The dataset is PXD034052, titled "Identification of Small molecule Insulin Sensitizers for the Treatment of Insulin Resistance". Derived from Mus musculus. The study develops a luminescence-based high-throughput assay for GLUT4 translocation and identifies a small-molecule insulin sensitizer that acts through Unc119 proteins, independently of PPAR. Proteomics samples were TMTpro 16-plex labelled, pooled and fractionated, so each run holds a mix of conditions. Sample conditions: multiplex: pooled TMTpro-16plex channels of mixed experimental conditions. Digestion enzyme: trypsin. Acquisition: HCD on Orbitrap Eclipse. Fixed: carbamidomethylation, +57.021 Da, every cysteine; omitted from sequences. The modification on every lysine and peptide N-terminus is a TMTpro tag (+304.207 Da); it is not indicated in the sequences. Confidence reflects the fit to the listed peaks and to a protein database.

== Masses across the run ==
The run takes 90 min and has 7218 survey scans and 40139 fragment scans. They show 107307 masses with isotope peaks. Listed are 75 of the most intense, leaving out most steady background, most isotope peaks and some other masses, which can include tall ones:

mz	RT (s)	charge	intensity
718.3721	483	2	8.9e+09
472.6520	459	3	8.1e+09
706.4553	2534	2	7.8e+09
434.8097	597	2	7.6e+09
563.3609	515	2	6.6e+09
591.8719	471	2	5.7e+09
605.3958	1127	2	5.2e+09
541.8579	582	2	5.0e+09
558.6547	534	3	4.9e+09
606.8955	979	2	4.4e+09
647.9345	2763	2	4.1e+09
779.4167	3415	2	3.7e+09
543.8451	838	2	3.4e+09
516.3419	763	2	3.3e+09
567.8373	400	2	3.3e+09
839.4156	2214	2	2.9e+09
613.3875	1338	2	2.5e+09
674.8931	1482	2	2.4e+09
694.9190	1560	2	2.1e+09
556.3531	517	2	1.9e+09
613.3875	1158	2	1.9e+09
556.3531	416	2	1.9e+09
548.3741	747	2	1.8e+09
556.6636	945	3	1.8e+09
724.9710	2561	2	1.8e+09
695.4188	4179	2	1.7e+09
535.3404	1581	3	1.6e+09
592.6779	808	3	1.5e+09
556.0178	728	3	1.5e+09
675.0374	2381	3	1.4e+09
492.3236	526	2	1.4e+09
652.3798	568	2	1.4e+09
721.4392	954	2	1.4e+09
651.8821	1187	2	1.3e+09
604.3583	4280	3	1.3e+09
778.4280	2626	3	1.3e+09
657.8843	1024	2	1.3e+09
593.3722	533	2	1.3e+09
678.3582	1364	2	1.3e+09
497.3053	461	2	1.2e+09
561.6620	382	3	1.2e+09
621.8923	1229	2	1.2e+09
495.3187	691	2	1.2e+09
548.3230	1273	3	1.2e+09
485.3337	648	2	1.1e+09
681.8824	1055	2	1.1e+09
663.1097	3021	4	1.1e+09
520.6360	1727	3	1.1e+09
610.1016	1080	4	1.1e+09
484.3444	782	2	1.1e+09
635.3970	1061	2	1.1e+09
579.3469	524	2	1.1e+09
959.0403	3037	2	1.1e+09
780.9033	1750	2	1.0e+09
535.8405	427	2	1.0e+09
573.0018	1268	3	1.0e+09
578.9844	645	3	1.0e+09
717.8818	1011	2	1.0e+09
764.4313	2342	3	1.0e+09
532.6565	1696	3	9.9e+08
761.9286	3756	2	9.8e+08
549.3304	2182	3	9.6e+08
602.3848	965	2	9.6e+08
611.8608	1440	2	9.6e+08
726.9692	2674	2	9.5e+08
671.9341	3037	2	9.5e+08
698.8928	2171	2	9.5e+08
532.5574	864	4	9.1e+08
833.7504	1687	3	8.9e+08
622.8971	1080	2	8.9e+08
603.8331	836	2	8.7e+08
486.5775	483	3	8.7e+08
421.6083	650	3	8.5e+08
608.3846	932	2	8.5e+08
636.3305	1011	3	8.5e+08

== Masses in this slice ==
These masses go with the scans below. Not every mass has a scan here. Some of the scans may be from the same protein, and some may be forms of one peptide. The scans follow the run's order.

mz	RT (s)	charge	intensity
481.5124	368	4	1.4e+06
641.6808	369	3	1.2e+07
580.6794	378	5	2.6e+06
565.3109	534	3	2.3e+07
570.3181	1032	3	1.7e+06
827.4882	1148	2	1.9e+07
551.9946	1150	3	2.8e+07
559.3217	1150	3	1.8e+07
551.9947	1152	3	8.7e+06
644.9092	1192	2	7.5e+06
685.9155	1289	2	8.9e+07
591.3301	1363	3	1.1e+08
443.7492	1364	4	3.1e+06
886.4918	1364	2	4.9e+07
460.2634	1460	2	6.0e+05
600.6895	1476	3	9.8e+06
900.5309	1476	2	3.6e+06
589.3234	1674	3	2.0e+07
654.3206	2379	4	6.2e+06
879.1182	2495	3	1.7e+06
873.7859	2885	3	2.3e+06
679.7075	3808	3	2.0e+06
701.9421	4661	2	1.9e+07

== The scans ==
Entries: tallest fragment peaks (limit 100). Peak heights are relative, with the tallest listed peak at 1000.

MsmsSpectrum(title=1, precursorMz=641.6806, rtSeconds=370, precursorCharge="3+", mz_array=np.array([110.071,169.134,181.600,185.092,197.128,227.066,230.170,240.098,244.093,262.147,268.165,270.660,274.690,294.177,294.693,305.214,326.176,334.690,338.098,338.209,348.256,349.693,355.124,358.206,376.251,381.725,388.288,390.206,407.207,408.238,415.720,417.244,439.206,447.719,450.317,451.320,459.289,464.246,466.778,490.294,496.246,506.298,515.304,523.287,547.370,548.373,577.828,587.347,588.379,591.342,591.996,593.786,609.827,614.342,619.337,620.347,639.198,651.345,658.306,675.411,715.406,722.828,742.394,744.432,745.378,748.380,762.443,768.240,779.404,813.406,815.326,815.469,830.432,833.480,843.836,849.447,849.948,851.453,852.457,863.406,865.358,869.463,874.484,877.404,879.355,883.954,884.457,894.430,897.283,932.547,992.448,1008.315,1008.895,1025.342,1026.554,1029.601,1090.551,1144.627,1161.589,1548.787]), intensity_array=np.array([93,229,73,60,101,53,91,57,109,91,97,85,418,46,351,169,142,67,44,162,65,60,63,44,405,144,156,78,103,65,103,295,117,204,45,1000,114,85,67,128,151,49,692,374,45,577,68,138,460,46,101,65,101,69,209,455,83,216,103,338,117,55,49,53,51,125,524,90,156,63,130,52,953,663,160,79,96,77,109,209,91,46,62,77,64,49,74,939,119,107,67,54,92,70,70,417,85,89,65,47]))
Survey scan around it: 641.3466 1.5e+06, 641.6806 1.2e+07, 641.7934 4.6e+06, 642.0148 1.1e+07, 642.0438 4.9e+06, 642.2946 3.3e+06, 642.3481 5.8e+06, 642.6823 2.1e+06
Match: AM[Oxidation]QQDPVASSHK
Confidence in the match: 99%
Source protein: Glutathione S-transferase omega-1 (Gsto1, O09131)
Fragment matches: y1 at 451.32; b5-CH4SO at 830.43; b5 at 894.43; y7++ at 515.30; y5 at 833.48; y4 at 762.44; y2 at 588.38; parent-CH4SO+++ at 620.35; y7 at 1029.60; b1 at 376.25; b2 at 523.29; y2++ at 294.69; y3 at 675.41; y5++ at 417.24; int PV-CO at 169.13; b3 at 651.35; tag ion at 305.21; y3++ at 338.21; b4 at 779.40; y4++ at 381.73; b3-CH4SO at 587.35; b4-CH4SO at 715.41; b2-CH4SO at 459.29; int QD at 244.09; y6 at 932.55; int PV at 197.13; int PVA at 268.17; Imm-H at 110.07; y8 at 1144.63; b7 at 1090.55; b5-NH3 at 877.40; b7-CH4SO at 1026.55; y6++ at 466.78; b8 at 1161.59; y5-H2O++ at 408.24; a1 at 348.26; y4-H2O at 744.43; y5-H2O at 815.47; y7-H2O++ at 506.30

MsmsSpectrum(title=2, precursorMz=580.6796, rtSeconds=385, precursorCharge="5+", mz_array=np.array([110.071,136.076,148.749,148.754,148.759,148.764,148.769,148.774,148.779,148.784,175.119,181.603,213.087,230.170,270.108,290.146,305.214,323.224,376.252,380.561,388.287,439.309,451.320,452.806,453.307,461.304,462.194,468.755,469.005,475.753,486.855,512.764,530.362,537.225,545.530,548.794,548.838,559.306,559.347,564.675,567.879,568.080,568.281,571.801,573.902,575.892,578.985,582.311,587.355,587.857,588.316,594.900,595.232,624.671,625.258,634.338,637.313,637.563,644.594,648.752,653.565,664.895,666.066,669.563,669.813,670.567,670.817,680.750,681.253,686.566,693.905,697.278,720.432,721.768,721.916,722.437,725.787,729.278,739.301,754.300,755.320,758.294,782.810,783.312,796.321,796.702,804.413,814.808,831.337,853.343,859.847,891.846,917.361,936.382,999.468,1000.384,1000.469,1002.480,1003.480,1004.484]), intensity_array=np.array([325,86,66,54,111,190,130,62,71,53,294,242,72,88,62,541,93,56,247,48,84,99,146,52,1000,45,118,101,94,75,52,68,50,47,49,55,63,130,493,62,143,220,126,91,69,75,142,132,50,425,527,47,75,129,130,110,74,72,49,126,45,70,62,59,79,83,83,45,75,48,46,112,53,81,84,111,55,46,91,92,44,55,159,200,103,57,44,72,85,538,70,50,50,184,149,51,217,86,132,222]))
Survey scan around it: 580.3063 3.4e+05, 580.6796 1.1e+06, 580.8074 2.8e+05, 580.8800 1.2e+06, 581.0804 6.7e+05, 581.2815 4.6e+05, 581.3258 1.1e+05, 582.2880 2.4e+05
Match: unassigned

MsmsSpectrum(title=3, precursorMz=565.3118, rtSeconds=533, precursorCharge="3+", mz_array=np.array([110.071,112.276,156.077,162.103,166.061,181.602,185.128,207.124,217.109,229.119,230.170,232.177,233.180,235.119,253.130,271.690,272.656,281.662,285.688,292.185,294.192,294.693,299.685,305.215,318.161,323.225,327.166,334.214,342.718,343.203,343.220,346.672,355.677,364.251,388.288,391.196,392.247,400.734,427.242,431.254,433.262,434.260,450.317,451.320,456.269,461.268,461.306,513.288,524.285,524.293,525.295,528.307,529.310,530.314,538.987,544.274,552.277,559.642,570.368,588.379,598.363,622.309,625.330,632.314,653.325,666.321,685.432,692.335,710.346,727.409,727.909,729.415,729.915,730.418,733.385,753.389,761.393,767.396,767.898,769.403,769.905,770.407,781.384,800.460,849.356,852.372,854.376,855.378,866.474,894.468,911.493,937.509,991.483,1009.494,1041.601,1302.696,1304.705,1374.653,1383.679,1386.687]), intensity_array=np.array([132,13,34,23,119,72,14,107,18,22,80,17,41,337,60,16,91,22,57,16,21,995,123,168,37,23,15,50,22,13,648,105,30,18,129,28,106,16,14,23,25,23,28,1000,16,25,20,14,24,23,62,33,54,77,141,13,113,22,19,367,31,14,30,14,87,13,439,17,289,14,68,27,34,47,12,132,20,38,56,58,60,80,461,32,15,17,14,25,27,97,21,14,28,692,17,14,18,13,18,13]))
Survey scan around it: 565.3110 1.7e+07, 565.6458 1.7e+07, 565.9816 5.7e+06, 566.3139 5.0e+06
Match: SCTGALDPHK
Confidence in the match: 99%
Source protein: tRNA (adenine(58)-N(1))-methyltransferase non-catalytic subunit TRM6 (Trmt6, Q8CE96)
Fragment matches: y1 at 451.32; y2++ at 294.69; b7 at 1009.49; y3++ at 343.22; b5 at 781.38; y3 at 685.43; y2 at 588.38; int PH at 235.12; b4 at 710.35; tag ion at 305.22; a5 at 753.39; Imm-H at 110.07; b2 at 552.28; int PH-CO at 207.12; b1 at 392.25; b6 at 894.47; b3 at 653.33; y4 at 800.46; a3 at 625.33; b7-H2O at 991.48; a6 at 866.47; a2 at 524.29; int LD at 229.12; parent-NH3+++ at 559.64; y2-H2O at 570.37; a1 at 364.25; y7 at 1041.60; b4-H2O at 692.34; y4++ at 400.73; b9++ at 622.31; int AL at 185.13

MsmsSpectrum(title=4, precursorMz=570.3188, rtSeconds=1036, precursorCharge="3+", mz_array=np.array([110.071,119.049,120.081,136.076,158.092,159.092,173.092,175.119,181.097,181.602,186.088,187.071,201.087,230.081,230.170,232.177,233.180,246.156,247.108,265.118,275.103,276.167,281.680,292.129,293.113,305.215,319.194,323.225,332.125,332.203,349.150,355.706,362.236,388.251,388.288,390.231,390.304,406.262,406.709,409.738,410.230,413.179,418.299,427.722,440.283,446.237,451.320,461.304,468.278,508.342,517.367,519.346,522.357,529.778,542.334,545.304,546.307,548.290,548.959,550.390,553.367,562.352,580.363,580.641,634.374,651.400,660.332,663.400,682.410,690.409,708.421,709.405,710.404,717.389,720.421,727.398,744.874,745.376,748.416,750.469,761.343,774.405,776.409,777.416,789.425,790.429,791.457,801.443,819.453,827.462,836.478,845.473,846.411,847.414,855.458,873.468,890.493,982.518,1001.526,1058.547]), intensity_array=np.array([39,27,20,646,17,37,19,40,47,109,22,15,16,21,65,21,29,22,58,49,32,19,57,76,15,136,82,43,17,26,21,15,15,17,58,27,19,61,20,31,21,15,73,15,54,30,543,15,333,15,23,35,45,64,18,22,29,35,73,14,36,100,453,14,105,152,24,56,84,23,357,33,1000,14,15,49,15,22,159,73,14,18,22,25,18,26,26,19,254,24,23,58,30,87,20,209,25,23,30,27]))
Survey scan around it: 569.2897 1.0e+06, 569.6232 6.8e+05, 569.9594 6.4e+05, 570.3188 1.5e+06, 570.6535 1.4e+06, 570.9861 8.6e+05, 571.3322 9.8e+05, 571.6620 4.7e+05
Match: YIEYQGAEK
Confidence in the match: 99%
Source protein: Solute carrier family 12 member 6 (Slc12a6, Q924N4) (or a close relative)
Fragment matches: b3 at 710.40; Imm-Y at 136.08; y1 at 451.32; y2 at 580.36; y4 at 708.42; b1 at 468.28; y5-NH3 at 819.45; b4 at 873.47; y3 at 651.40; tag ion at 305.22; y3-NH3 at 634.37; y2-H2O at 562.35; a3 at 682.41; int YQ at 292.13; a4 at 845.47; y2-H2O++ at 281.68; a1 at 440.28; int EY-CO at 265.12; a2 at 553.37; int EY-H2O at 275.10; y5-H2O++ at 409.74; b5 at 1001.53; b6 at 1058.55; y4-H2O at 690.41; y6-NH3 at 982.52; y5 at 836.48; int QG at 186.09; int YQG at 349.15; y5-NH3++ at 410.23; b4-H2O at 855.46; int AE-CO at 173.09; int QG-CO at 158.09; int AE at 201.09; int EY at 293.11

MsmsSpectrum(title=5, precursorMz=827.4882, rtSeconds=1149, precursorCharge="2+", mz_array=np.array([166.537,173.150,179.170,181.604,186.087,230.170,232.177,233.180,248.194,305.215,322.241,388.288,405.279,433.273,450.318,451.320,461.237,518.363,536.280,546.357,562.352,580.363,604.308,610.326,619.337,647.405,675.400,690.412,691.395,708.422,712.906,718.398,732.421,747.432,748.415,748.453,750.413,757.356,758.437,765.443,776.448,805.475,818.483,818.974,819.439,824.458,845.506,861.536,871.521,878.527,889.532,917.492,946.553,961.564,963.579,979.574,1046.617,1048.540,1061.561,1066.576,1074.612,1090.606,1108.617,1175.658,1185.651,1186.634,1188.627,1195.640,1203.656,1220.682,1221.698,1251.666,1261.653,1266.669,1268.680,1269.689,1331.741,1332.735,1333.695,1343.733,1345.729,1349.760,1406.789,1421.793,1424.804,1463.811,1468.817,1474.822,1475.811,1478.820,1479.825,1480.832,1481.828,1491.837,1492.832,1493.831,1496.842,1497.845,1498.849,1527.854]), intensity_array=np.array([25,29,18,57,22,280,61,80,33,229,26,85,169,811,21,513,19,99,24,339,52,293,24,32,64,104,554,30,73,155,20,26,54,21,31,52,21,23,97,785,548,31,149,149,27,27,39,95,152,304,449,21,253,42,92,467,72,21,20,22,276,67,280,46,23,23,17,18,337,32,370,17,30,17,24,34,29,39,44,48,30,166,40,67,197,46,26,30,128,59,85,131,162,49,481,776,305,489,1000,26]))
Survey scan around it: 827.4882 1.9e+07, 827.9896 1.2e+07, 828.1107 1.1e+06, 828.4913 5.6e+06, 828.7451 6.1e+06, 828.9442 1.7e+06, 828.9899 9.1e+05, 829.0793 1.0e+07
Match: QLETLGQEK
Confidence in the match: 99%
Fragment matches: b1 at 433.27; y4 at 765.44; b3 at 675.40; b4 at 776.45; y1 at 451.32; y6 at 979.57; b5 at 889.53; y8 at 1221.70; b2 at 546.36; b8 at 1203.66; y5 at 878.53; y2 at 580.36; y7 at 1108.62; b7 at 1074.61; b6 at 946.55; tag ion at 305.22; a1 at 405.28; y3 at 708.42; b5-H2O at 871.52; parent-H2O++ at 818.48; parent-NH3++ at 818.97; a3 at 647.41; a2 at 518.36; b4-H2O at 758.44; a5 at 861.54; y3-NH3 at 691.40; a7 at 1046.62; y7-H2O at 1090.61; y2-H2O at 562.35; a4 at 748.45; a8 at 1175.66; y6-H2O at 961.56; y4-NH3 at 748.42; y3-H2O at 690.41; b8-H2O at 1185.65; b8-NH3 at 1186.63; int GQ at 186.09; y4-H2O at 747.43

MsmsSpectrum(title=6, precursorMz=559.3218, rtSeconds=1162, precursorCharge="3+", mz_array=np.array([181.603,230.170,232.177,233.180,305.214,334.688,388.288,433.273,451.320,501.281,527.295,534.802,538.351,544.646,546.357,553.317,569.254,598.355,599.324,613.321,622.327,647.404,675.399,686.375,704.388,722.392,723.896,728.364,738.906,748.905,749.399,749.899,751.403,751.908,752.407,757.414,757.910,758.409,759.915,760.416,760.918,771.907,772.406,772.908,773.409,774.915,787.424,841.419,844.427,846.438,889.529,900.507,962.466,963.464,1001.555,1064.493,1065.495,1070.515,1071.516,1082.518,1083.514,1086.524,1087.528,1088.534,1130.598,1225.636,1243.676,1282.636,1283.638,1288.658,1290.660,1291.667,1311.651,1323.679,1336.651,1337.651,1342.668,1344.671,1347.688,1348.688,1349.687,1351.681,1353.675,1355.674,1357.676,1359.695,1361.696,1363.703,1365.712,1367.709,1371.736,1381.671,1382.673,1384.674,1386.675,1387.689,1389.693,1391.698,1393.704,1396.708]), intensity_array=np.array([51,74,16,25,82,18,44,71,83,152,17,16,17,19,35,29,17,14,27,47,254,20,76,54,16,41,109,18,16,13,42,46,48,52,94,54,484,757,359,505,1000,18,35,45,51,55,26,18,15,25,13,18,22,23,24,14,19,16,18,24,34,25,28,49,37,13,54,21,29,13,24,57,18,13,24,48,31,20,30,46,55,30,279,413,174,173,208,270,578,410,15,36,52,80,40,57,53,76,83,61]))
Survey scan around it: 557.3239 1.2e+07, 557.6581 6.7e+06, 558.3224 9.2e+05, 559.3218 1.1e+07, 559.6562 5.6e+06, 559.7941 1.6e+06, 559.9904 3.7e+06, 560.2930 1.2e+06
Match: QLETLGQEK plus a sodium ion in place of a proton (+21.982 Da), site not determined
Confidence in the match: 35%
Fragment matches: y6++ at 501.28; y1 at 451.32; tag ion at 305.21; b3 at 675.40; b1 at 433.27; y8 at 1243.68; y7 at 1130.60; b2 at 546.36; parent-H2O+++ at 553.32; y4 at 787.42; y6 at 1001.56; a3 at 647.40; y5 at 900.51; b8 at 1225.64; b5 at 889.53

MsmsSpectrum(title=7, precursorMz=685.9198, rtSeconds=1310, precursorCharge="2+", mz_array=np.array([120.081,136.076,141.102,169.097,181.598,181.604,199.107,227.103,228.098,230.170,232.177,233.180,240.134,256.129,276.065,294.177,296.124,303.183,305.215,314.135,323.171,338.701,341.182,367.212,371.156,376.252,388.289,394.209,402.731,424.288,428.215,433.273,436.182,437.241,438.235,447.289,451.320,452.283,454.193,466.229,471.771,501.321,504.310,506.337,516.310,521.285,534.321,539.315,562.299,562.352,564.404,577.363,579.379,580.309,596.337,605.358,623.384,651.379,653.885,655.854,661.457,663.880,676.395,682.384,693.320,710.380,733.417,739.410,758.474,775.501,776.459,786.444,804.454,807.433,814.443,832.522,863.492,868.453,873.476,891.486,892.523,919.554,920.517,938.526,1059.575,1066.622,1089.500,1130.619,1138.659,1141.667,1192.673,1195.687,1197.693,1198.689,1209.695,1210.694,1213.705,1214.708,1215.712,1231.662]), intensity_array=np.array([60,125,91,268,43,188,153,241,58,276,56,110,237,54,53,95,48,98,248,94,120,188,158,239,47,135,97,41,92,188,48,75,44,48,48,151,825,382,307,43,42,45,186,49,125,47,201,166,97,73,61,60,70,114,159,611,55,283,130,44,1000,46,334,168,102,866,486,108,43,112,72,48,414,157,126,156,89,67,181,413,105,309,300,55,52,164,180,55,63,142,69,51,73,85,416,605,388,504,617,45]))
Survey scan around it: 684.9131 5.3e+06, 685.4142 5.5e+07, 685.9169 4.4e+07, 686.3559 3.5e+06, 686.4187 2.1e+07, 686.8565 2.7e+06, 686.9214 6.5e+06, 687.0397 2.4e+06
Match: FSGNPIK
Confidence in the match: 99%
Source protein: RNA-binding protein FUS (Fus, P56959)
Fragment matches: y3 at 661.46; b4 at 710.38; y1 at 451.32; b1 at 452.28; y6 at 919.55; b6 at 920.52; tag ion at 305.22; a1 at 424.29; a4 at 682.38; b2 at 539.32; b3 at 596.34; b5 at 807.43; y5 at 832.52; y4 at 775.50; a6 at 892.52; y2 at 564.40; Imm-F at 120.08; y4-NH3 at 758.47

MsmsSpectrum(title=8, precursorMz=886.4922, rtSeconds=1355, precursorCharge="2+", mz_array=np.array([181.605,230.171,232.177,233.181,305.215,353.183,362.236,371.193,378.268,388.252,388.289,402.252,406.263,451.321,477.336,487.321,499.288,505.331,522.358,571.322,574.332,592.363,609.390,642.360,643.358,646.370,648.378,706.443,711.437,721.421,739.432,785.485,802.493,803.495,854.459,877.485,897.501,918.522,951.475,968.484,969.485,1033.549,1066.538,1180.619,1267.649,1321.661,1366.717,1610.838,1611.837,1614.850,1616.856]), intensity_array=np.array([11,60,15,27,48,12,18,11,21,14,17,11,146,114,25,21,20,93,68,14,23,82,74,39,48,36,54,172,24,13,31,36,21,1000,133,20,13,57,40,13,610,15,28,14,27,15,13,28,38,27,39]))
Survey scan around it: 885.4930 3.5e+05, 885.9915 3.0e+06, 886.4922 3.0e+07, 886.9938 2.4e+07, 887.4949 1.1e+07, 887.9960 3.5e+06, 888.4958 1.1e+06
Match: TVSFDDPPSAK
Confidence in the match: 99%
Source protein: RNA-binding protein FUS (Fus, P56959)
Fragment matches: y5 at 803.50; b6 at 969.49; y4 at 706.44; b1 at 406.26; b5 at 854.46; y1 at 451.32; b2 at 505.33; b3 at 592.36; y3 at 609.39; y2 at 522.36; y6 at 918.52; tag ion at 305.22; b6-H2O at 951.48; y5-H2O at 785.49; b4 at 739.43; b7 at 1066.54; y9 at 1267.65; a2 at 477.34; a4 at 711.44; a1 at 378.27; b2-H2O at 487.32; parent-H2O++ at 877.49; b10 at 1321.66; y7 at 1033.55; y8 at 1180.62; b4-H2O at 721.42; y10 at 1366.72; int PPSA at 353.18; y5++ at 402.25

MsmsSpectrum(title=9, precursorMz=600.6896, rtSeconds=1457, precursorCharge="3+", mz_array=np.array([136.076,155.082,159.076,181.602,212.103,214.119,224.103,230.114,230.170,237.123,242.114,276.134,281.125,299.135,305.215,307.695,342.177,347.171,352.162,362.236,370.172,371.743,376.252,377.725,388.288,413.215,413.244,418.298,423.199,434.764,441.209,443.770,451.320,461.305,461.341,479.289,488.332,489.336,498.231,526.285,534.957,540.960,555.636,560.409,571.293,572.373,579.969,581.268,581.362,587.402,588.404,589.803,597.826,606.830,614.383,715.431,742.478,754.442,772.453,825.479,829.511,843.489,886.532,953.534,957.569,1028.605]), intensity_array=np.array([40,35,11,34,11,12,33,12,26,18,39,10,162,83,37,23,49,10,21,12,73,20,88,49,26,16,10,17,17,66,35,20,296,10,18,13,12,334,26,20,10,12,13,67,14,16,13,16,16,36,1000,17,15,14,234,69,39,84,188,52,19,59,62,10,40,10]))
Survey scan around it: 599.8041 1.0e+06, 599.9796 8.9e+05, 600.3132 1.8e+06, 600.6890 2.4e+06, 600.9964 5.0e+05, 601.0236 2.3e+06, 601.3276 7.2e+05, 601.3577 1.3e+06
Match: ALVPGSGAAGTYK
Confidence in the match: 99%
Source protein: DNA repair protein XRCC4 (Xrcc4, Q924T3)
Fragment matches: b3 at 588.40; b2 at 489.34; y1 at 451.32; y2 at 614.38; y4 at 772.45; b1 at 376.25; y4-H2O at 754.44; int PGSG at 299.14; int PGSGA at 370.17; y3 at 715.43; a3 at 560.41; b7 at 886.53; y5 at 843.49; y5-H2O at 825.48; y4-H2O++ at 377.73; Imm-Y at 136.08; b8 at 957.57; b5 at 742.48; int PGS at 242.11; tag ion at 305.22; int PG at 155.08; int PGSGAA at 441.21; int PGS-H2O at 224.10; y2++ at 307.70; b6 at 829.51; a2 at 461.34; y10-H2O++ at 597.83; y10++ at 606.83; int AGT at 230.11; int GT at 159.08; int AGT-H2O at 212.10; y7-H2O at 953.53; b9 at 1028.61; y5-H2O++ at 413.24

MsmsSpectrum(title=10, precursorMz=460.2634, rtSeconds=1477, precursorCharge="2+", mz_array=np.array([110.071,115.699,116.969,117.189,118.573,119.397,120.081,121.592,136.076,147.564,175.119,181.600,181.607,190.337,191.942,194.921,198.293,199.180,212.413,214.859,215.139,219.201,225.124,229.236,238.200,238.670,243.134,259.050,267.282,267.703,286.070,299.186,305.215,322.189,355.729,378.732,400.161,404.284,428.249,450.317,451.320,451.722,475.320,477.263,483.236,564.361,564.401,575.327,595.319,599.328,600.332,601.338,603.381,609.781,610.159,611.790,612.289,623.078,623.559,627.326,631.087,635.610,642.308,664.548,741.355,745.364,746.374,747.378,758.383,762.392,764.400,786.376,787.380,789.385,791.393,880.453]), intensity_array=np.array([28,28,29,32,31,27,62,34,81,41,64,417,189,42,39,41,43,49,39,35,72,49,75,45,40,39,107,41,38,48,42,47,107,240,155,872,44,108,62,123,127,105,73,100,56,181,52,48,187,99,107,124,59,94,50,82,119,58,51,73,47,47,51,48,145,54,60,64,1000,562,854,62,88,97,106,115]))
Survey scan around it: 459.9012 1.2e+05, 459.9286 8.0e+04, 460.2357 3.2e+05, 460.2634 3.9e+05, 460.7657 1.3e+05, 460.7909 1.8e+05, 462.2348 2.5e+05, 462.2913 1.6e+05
Match: unidentified

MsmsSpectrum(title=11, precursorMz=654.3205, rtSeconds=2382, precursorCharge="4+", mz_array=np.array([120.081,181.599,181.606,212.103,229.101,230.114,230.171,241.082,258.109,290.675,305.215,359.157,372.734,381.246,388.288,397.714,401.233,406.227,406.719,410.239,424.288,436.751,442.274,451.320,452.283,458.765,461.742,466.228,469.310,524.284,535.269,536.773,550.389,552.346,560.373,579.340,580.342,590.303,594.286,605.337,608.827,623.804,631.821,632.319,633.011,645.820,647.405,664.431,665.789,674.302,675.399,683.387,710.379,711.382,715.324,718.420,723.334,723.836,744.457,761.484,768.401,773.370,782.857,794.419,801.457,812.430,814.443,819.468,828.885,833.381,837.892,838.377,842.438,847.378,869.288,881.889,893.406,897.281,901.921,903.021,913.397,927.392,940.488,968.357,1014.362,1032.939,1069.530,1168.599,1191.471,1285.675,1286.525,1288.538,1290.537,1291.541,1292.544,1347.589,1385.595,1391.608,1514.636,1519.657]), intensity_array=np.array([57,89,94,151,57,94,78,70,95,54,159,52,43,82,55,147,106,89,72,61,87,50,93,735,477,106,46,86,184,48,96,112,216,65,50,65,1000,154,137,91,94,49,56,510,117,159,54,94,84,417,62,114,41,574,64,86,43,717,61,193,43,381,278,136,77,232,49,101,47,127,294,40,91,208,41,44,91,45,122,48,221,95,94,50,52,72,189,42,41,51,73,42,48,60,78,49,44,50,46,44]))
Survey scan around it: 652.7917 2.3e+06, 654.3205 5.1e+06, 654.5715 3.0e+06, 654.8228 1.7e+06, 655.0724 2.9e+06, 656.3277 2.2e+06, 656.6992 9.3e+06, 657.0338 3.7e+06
Match: FQMTQEVVCDECPNVK with a sodium ion in place of a proton (+21.982 Da) (unlocalised)
Confidence in the match: 90%
Source protein: DnaJ homolog subfamily B member 11 (Dnajb11, Q99KV1)
Fragment matches: b2 at 580.34; y1 at 451.32; y9++ at 723.84; b3 at 711.38; b1 at 452.28; y8++ at 674.30; y10++ at 773.37; y11++ at 837.89; b4 at 812.43; y2 at 550.39; y4 at 761.48; b6 at 1069.53; tag ion at 305.22; int PN at 212.10; y7++ at 594.29; b4-H2O at 794.42; y12++ at 901.92; a3 at 683.39; int QE at 258.11; b5 at 940.49; y3 at 664.43; int TQ at 230.11; y12-NH3++ at 893.41; a1 at 424.29; y8-NH3++ at 665.79; y4++ at 381.25; a2 at 552.35; y9-NH3++ at 715.32; y4-NH3 at 744.46; Imm-F at 120.08; y3-NH3 at 647.41; int TQE at 359.16; y8 at 1347.59; y11-H2O++ at 828.89; y4-NH3++ at 372.73; b7 at 1168.60

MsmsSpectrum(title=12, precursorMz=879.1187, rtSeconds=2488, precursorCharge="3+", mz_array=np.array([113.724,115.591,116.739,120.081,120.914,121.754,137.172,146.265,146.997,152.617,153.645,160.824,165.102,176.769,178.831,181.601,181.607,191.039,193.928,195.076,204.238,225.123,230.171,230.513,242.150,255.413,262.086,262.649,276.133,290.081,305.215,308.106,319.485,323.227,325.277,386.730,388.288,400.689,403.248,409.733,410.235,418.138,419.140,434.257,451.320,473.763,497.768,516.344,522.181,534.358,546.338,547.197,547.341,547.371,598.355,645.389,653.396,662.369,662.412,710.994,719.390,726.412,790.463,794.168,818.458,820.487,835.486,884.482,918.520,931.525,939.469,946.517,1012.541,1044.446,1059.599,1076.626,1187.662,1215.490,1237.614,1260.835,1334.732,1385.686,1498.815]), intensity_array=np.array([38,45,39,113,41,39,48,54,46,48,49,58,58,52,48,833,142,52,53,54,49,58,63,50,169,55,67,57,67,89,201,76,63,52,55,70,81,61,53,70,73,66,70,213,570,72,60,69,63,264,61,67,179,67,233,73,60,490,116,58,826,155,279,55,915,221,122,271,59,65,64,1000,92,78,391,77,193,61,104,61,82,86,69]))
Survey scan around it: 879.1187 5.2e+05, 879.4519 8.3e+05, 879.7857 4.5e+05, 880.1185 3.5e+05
Match: ELDGVQLQFCEQGTQM[Oxidation]K
Confidence in the match: 99%
Source protein: Golgb1 protein (Golgb1, B2RWW2)
Fragment matches: b6 at 946.52; b5 at 818.46; b4 at 719.39; y1 at 451.32; b3 at 662.37; b7 at 1059.60; a5 at 790.46; y5 at 884.48; y2-CH4SO at 534.36; y2 at 598.36; y5-CH4SO at 820.49; b1 at 434.26; tag ion at 305.22; b8 at 1187.66; b2 at 547.34; int QL at 242.15; y3 at 726.41; y3-CH4SO at 662.41; Imm-F at 120.08; y8-CH4SO at 1237.61; y6 at 1012.54; int CE at 290.08; b9 at 1334.73; int FC at 308.11; int CE-CO at 262.09; int QF at 276.13; int CEQ at 418.14; y6-H2O++ at 497.77; a6 at 918.52

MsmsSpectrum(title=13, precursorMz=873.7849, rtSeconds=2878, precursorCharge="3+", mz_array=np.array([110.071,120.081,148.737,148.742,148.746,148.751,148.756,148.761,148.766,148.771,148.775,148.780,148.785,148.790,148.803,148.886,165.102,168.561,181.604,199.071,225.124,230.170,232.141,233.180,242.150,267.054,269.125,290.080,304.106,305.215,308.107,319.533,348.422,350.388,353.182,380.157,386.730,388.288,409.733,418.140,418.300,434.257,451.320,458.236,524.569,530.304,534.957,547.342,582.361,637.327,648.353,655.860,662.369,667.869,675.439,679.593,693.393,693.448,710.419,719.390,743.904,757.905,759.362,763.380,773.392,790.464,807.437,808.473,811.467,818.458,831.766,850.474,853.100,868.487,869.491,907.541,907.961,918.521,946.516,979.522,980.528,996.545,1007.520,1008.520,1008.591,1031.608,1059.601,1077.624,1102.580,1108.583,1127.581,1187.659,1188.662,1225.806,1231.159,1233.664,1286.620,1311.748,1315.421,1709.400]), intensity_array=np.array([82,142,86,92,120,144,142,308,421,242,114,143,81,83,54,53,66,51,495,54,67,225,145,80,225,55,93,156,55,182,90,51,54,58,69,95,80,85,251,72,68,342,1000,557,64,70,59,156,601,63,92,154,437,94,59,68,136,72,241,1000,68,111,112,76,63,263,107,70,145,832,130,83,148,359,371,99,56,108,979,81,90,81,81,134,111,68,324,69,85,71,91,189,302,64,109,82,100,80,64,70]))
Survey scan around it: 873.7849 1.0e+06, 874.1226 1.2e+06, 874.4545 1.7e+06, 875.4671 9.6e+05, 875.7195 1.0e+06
Relative to scan 12, the neutral mass is about 16.00 Da lighter. Shared peaks include that scan's b2, b3, b4, b5, b6, b7, b8 and y1. Shifted by that mass: that scan's y2 to 582.36, y3 to 710.42, y5 to 868.49, y6 to 996.55.
Match: ELDGVQLQFCEQGTQMK
Confidence in the match: 99%
Source protein: Golgb1 protein (Golgb1, B2RWW2)
Fragment matches: y1 at 451.32; b4 at 719.39; b6 at 946.52; b5 at 818.46; y2 at 582.36; b3 at 662.37; y5 isotope at 869.49; y5 at 868.49; b1 at 434.26; b7 at 1059.60; a5 at 790.46; y3 at 710.42; int QL at 242.15; b8 at 1187.66; tag ion at 305.22; int CE at 290.08; b2 at 547.34; y4 at 811.47; Imm-F at 120.08; y3-NH3 at 693.39; a6 at 918.52; int FC at 308.11; y6-NH3 isotope at 980.53; y5-H2O at 850.47; y6-NH3 at 979.52; y6 at 996.55; int CEQ at 418.14; a7 at 1031.61

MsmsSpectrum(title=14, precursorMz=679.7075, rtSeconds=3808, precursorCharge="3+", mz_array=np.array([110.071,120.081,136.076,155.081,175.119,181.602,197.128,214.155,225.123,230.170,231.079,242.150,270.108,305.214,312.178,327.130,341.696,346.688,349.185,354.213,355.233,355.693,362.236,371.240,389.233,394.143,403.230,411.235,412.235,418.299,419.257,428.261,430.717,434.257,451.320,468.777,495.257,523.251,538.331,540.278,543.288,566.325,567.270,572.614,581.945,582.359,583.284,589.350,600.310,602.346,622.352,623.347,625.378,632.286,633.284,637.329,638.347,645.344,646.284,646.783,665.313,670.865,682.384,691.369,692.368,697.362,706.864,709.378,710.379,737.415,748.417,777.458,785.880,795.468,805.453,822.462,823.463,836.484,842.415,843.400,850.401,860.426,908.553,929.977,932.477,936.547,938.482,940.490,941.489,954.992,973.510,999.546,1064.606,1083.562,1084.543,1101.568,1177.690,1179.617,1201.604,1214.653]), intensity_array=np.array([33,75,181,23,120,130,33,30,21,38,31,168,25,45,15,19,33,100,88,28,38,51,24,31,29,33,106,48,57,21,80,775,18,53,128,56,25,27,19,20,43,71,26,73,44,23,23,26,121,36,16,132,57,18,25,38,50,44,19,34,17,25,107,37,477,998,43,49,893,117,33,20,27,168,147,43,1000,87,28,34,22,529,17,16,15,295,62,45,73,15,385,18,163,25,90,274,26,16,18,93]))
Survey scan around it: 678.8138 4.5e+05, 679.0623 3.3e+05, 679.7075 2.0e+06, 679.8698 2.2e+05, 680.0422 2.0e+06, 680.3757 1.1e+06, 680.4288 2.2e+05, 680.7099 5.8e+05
Match: GGFGSIIQLYPGDGPVR
Confidence in the match: 99%
Source protein: tRNA (adenine(58)-N(1))-methyltransferase non-catalytic subunit TRM6 (Trmt6, Q8CE96)
Fragment matches: b6 at 823.46; y7 at 697.36; b5 at 710.38; y4 at 428.26; y8 at 860.43; b5-H2O at 692.37; y9 at 973.51; b7 at 936.55; y10 at 1101.57; Imm-Y at 136.08; a6 at 795.47; int IQ at 242.15; b8 at 1064.61; b6-H2O at 805.45; b4 at 623.35; y6 at 600.31; y1 at 175.12; a5 at 682.38; y11 at 1214.65; y10-NH3 at 1084.54; y7++ at 349.19; b2 at 419.26; Imm-F at 120.08; b3 at 566.33; y4-NH3 at 411.24; tag ion at 305.21; y5 at 543.29; int IIQ at 355.23; y8-NH3 at 843.40; int PV at 197.13; y3 at 371.24; int IQ-CO at 214.16; y3-NH3 at 354.21; y8-H2O at 842.42; int PGDGPV at 523.25; b9 at 1177.69; int PGD at 270.11; y10-H2O at 1083.56; b1 at 362.24; int PG at 155.08; y6-NH3 at 583.28; int PGDG at 327.13; a3 at 538.33; y8++ at 430.72; a7 at 908.55

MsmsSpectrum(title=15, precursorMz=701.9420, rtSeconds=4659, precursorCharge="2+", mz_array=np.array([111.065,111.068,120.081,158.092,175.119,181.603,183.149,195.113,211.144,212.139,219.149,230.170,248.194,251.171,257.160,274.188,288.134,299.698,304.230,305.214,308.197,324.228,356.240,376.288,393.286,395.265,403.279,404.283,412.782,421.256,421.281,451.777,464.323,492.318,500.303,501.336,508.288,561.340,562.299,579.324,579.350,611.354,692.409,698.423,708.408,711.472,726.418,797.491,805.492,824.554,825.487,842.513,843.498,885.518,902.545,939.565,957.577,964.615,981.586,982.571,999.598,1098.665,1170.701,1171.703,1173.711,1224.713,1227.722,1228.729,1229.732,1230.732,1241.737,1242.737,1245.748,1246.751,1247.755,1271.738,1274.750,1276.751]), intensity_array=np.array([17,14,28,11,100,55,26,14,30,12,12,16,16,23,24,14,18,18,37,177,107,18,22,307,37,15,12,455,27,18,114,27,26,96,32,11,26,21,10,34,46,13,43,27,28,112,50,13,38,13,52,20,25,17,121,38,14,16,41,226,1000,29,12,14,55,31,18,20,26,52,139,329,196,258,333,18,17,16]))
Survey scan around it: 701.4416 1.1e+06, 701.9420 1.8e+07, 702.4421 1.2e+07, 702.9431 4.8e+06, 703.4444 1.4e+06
Match: VPPLIASFVR
Confidence in the match: 99%
Source protein: Glutathione S-transferase omega-1 (Gsto1, O09131)
Fragment matches: y9 at 999.60; b1 at 404.28; a1 at 376.29; y9-NH3 at 982.57; tag ion at 305.21; y8 at 902.55; int PPLI at 421.28; b4 at 711.47; int PPL at 308.20; y1 at 175.12; int PPLIA at 492.32; int PPLIAS at 579.35; y6 at 692.41; y9-H2O at 981.59; y7 at 805.49; y5 at 579.32; y9++ at 500.30; int PL at 211.14; Imm-F at 120.08; y8++ at 451.78; y4 at 508.29; int PL-CO at 183.15; y2-NH3 at 257.16; int PLI at 324.23; y3 at 421.26; y8-NH3 at 885.52; b7-H2O at 964.62; int PLIA at 395.27; y2 at 274.19; int PP at 195.11; b5 at 824.55; y1-NH3 at 158.09; b2 at 501.34; y5-NH3 at 562.30

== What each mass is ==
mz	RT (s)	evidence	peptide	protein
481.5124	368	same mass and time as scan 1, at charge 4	AM[Oxidation]QQDPVASSHK	Gsto1
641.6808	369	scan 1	AM[Oxidation]QQDPVASSHK	Gsto1
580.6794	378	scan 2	not assigned	-
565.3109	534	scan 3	SCTGALDPHK	Trmt6
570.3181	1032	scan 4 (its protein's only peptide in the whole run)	YIEYQGAEK	Slc12a6 (or a close relative) (rests on one peptide)
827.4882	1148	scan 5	QLETLGQEK	-
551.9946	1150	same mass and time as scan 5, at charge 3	QLETLGQEK	-
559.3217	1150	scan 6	QLETLGQEK plus a sodium ion in place of a proton (+21.982 Da), site not determined (only a guess)	-
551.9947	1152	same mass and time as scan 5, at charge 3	QLETLGQEK	-
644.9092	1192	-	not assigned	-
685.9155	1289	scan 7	FSGNPIK	Fus
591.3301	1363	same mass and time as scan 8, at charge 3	TVSFDDPPSAK	Fus
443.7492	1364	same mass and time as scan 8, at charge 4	TVSFDDPPSAK	Fus
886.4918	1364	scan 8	TVSFDDPPSAK	Fus
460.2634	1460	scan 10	not assigned	-
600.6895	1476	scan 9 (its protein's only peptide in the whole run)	ALVPGSGAAGTYK	Xrcc4 (rests on one peptide)
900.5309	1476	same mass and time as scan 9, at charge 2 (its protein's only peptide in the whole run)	ALVPGSGAAGTYK	Xrcc4 (rests on one peptide)
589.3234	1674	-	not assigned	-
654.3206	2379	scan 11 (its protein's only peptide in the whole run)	FQMTQEVVCDECPNVK, carrying a sodium ion in place of a proton (+21.982 Da) at an undetermined site	Dnajb11 (rests on one peptide)
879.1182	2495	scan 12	ELDGVQLQFCEQGTQM[Oxidation]K	Golgb1
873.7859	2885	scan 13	ELDGVQLQFCEQGTQMK	Golgb1
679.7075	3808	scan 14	GGFGSIIQLYPGDGPVR	Trmt6
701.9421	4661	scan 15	VPPLIASFVR	Gsto1

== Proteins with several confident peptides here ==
- Scans 1 and 15: 2 peptides of Glutathione S-transferase omega-1 (Gsto1, O09131). These scans cover residues 123-132 and 204-215 of its 240 residues.
- Scans 3 and 14: 2 peptides of tRNA (adenine(58)-N(1))-methyltransferase non-catalytic subunit TRM6 (Trmt6, Q8CE96). These scans cover residues 223-239 and 472-481 of its 497 residues.
- Scans 7 and 8: 2 peptides of RNA-binding protein FUS (Fus, P56959). These scans cover residues 331-341 and 352-358 of its 518 residues.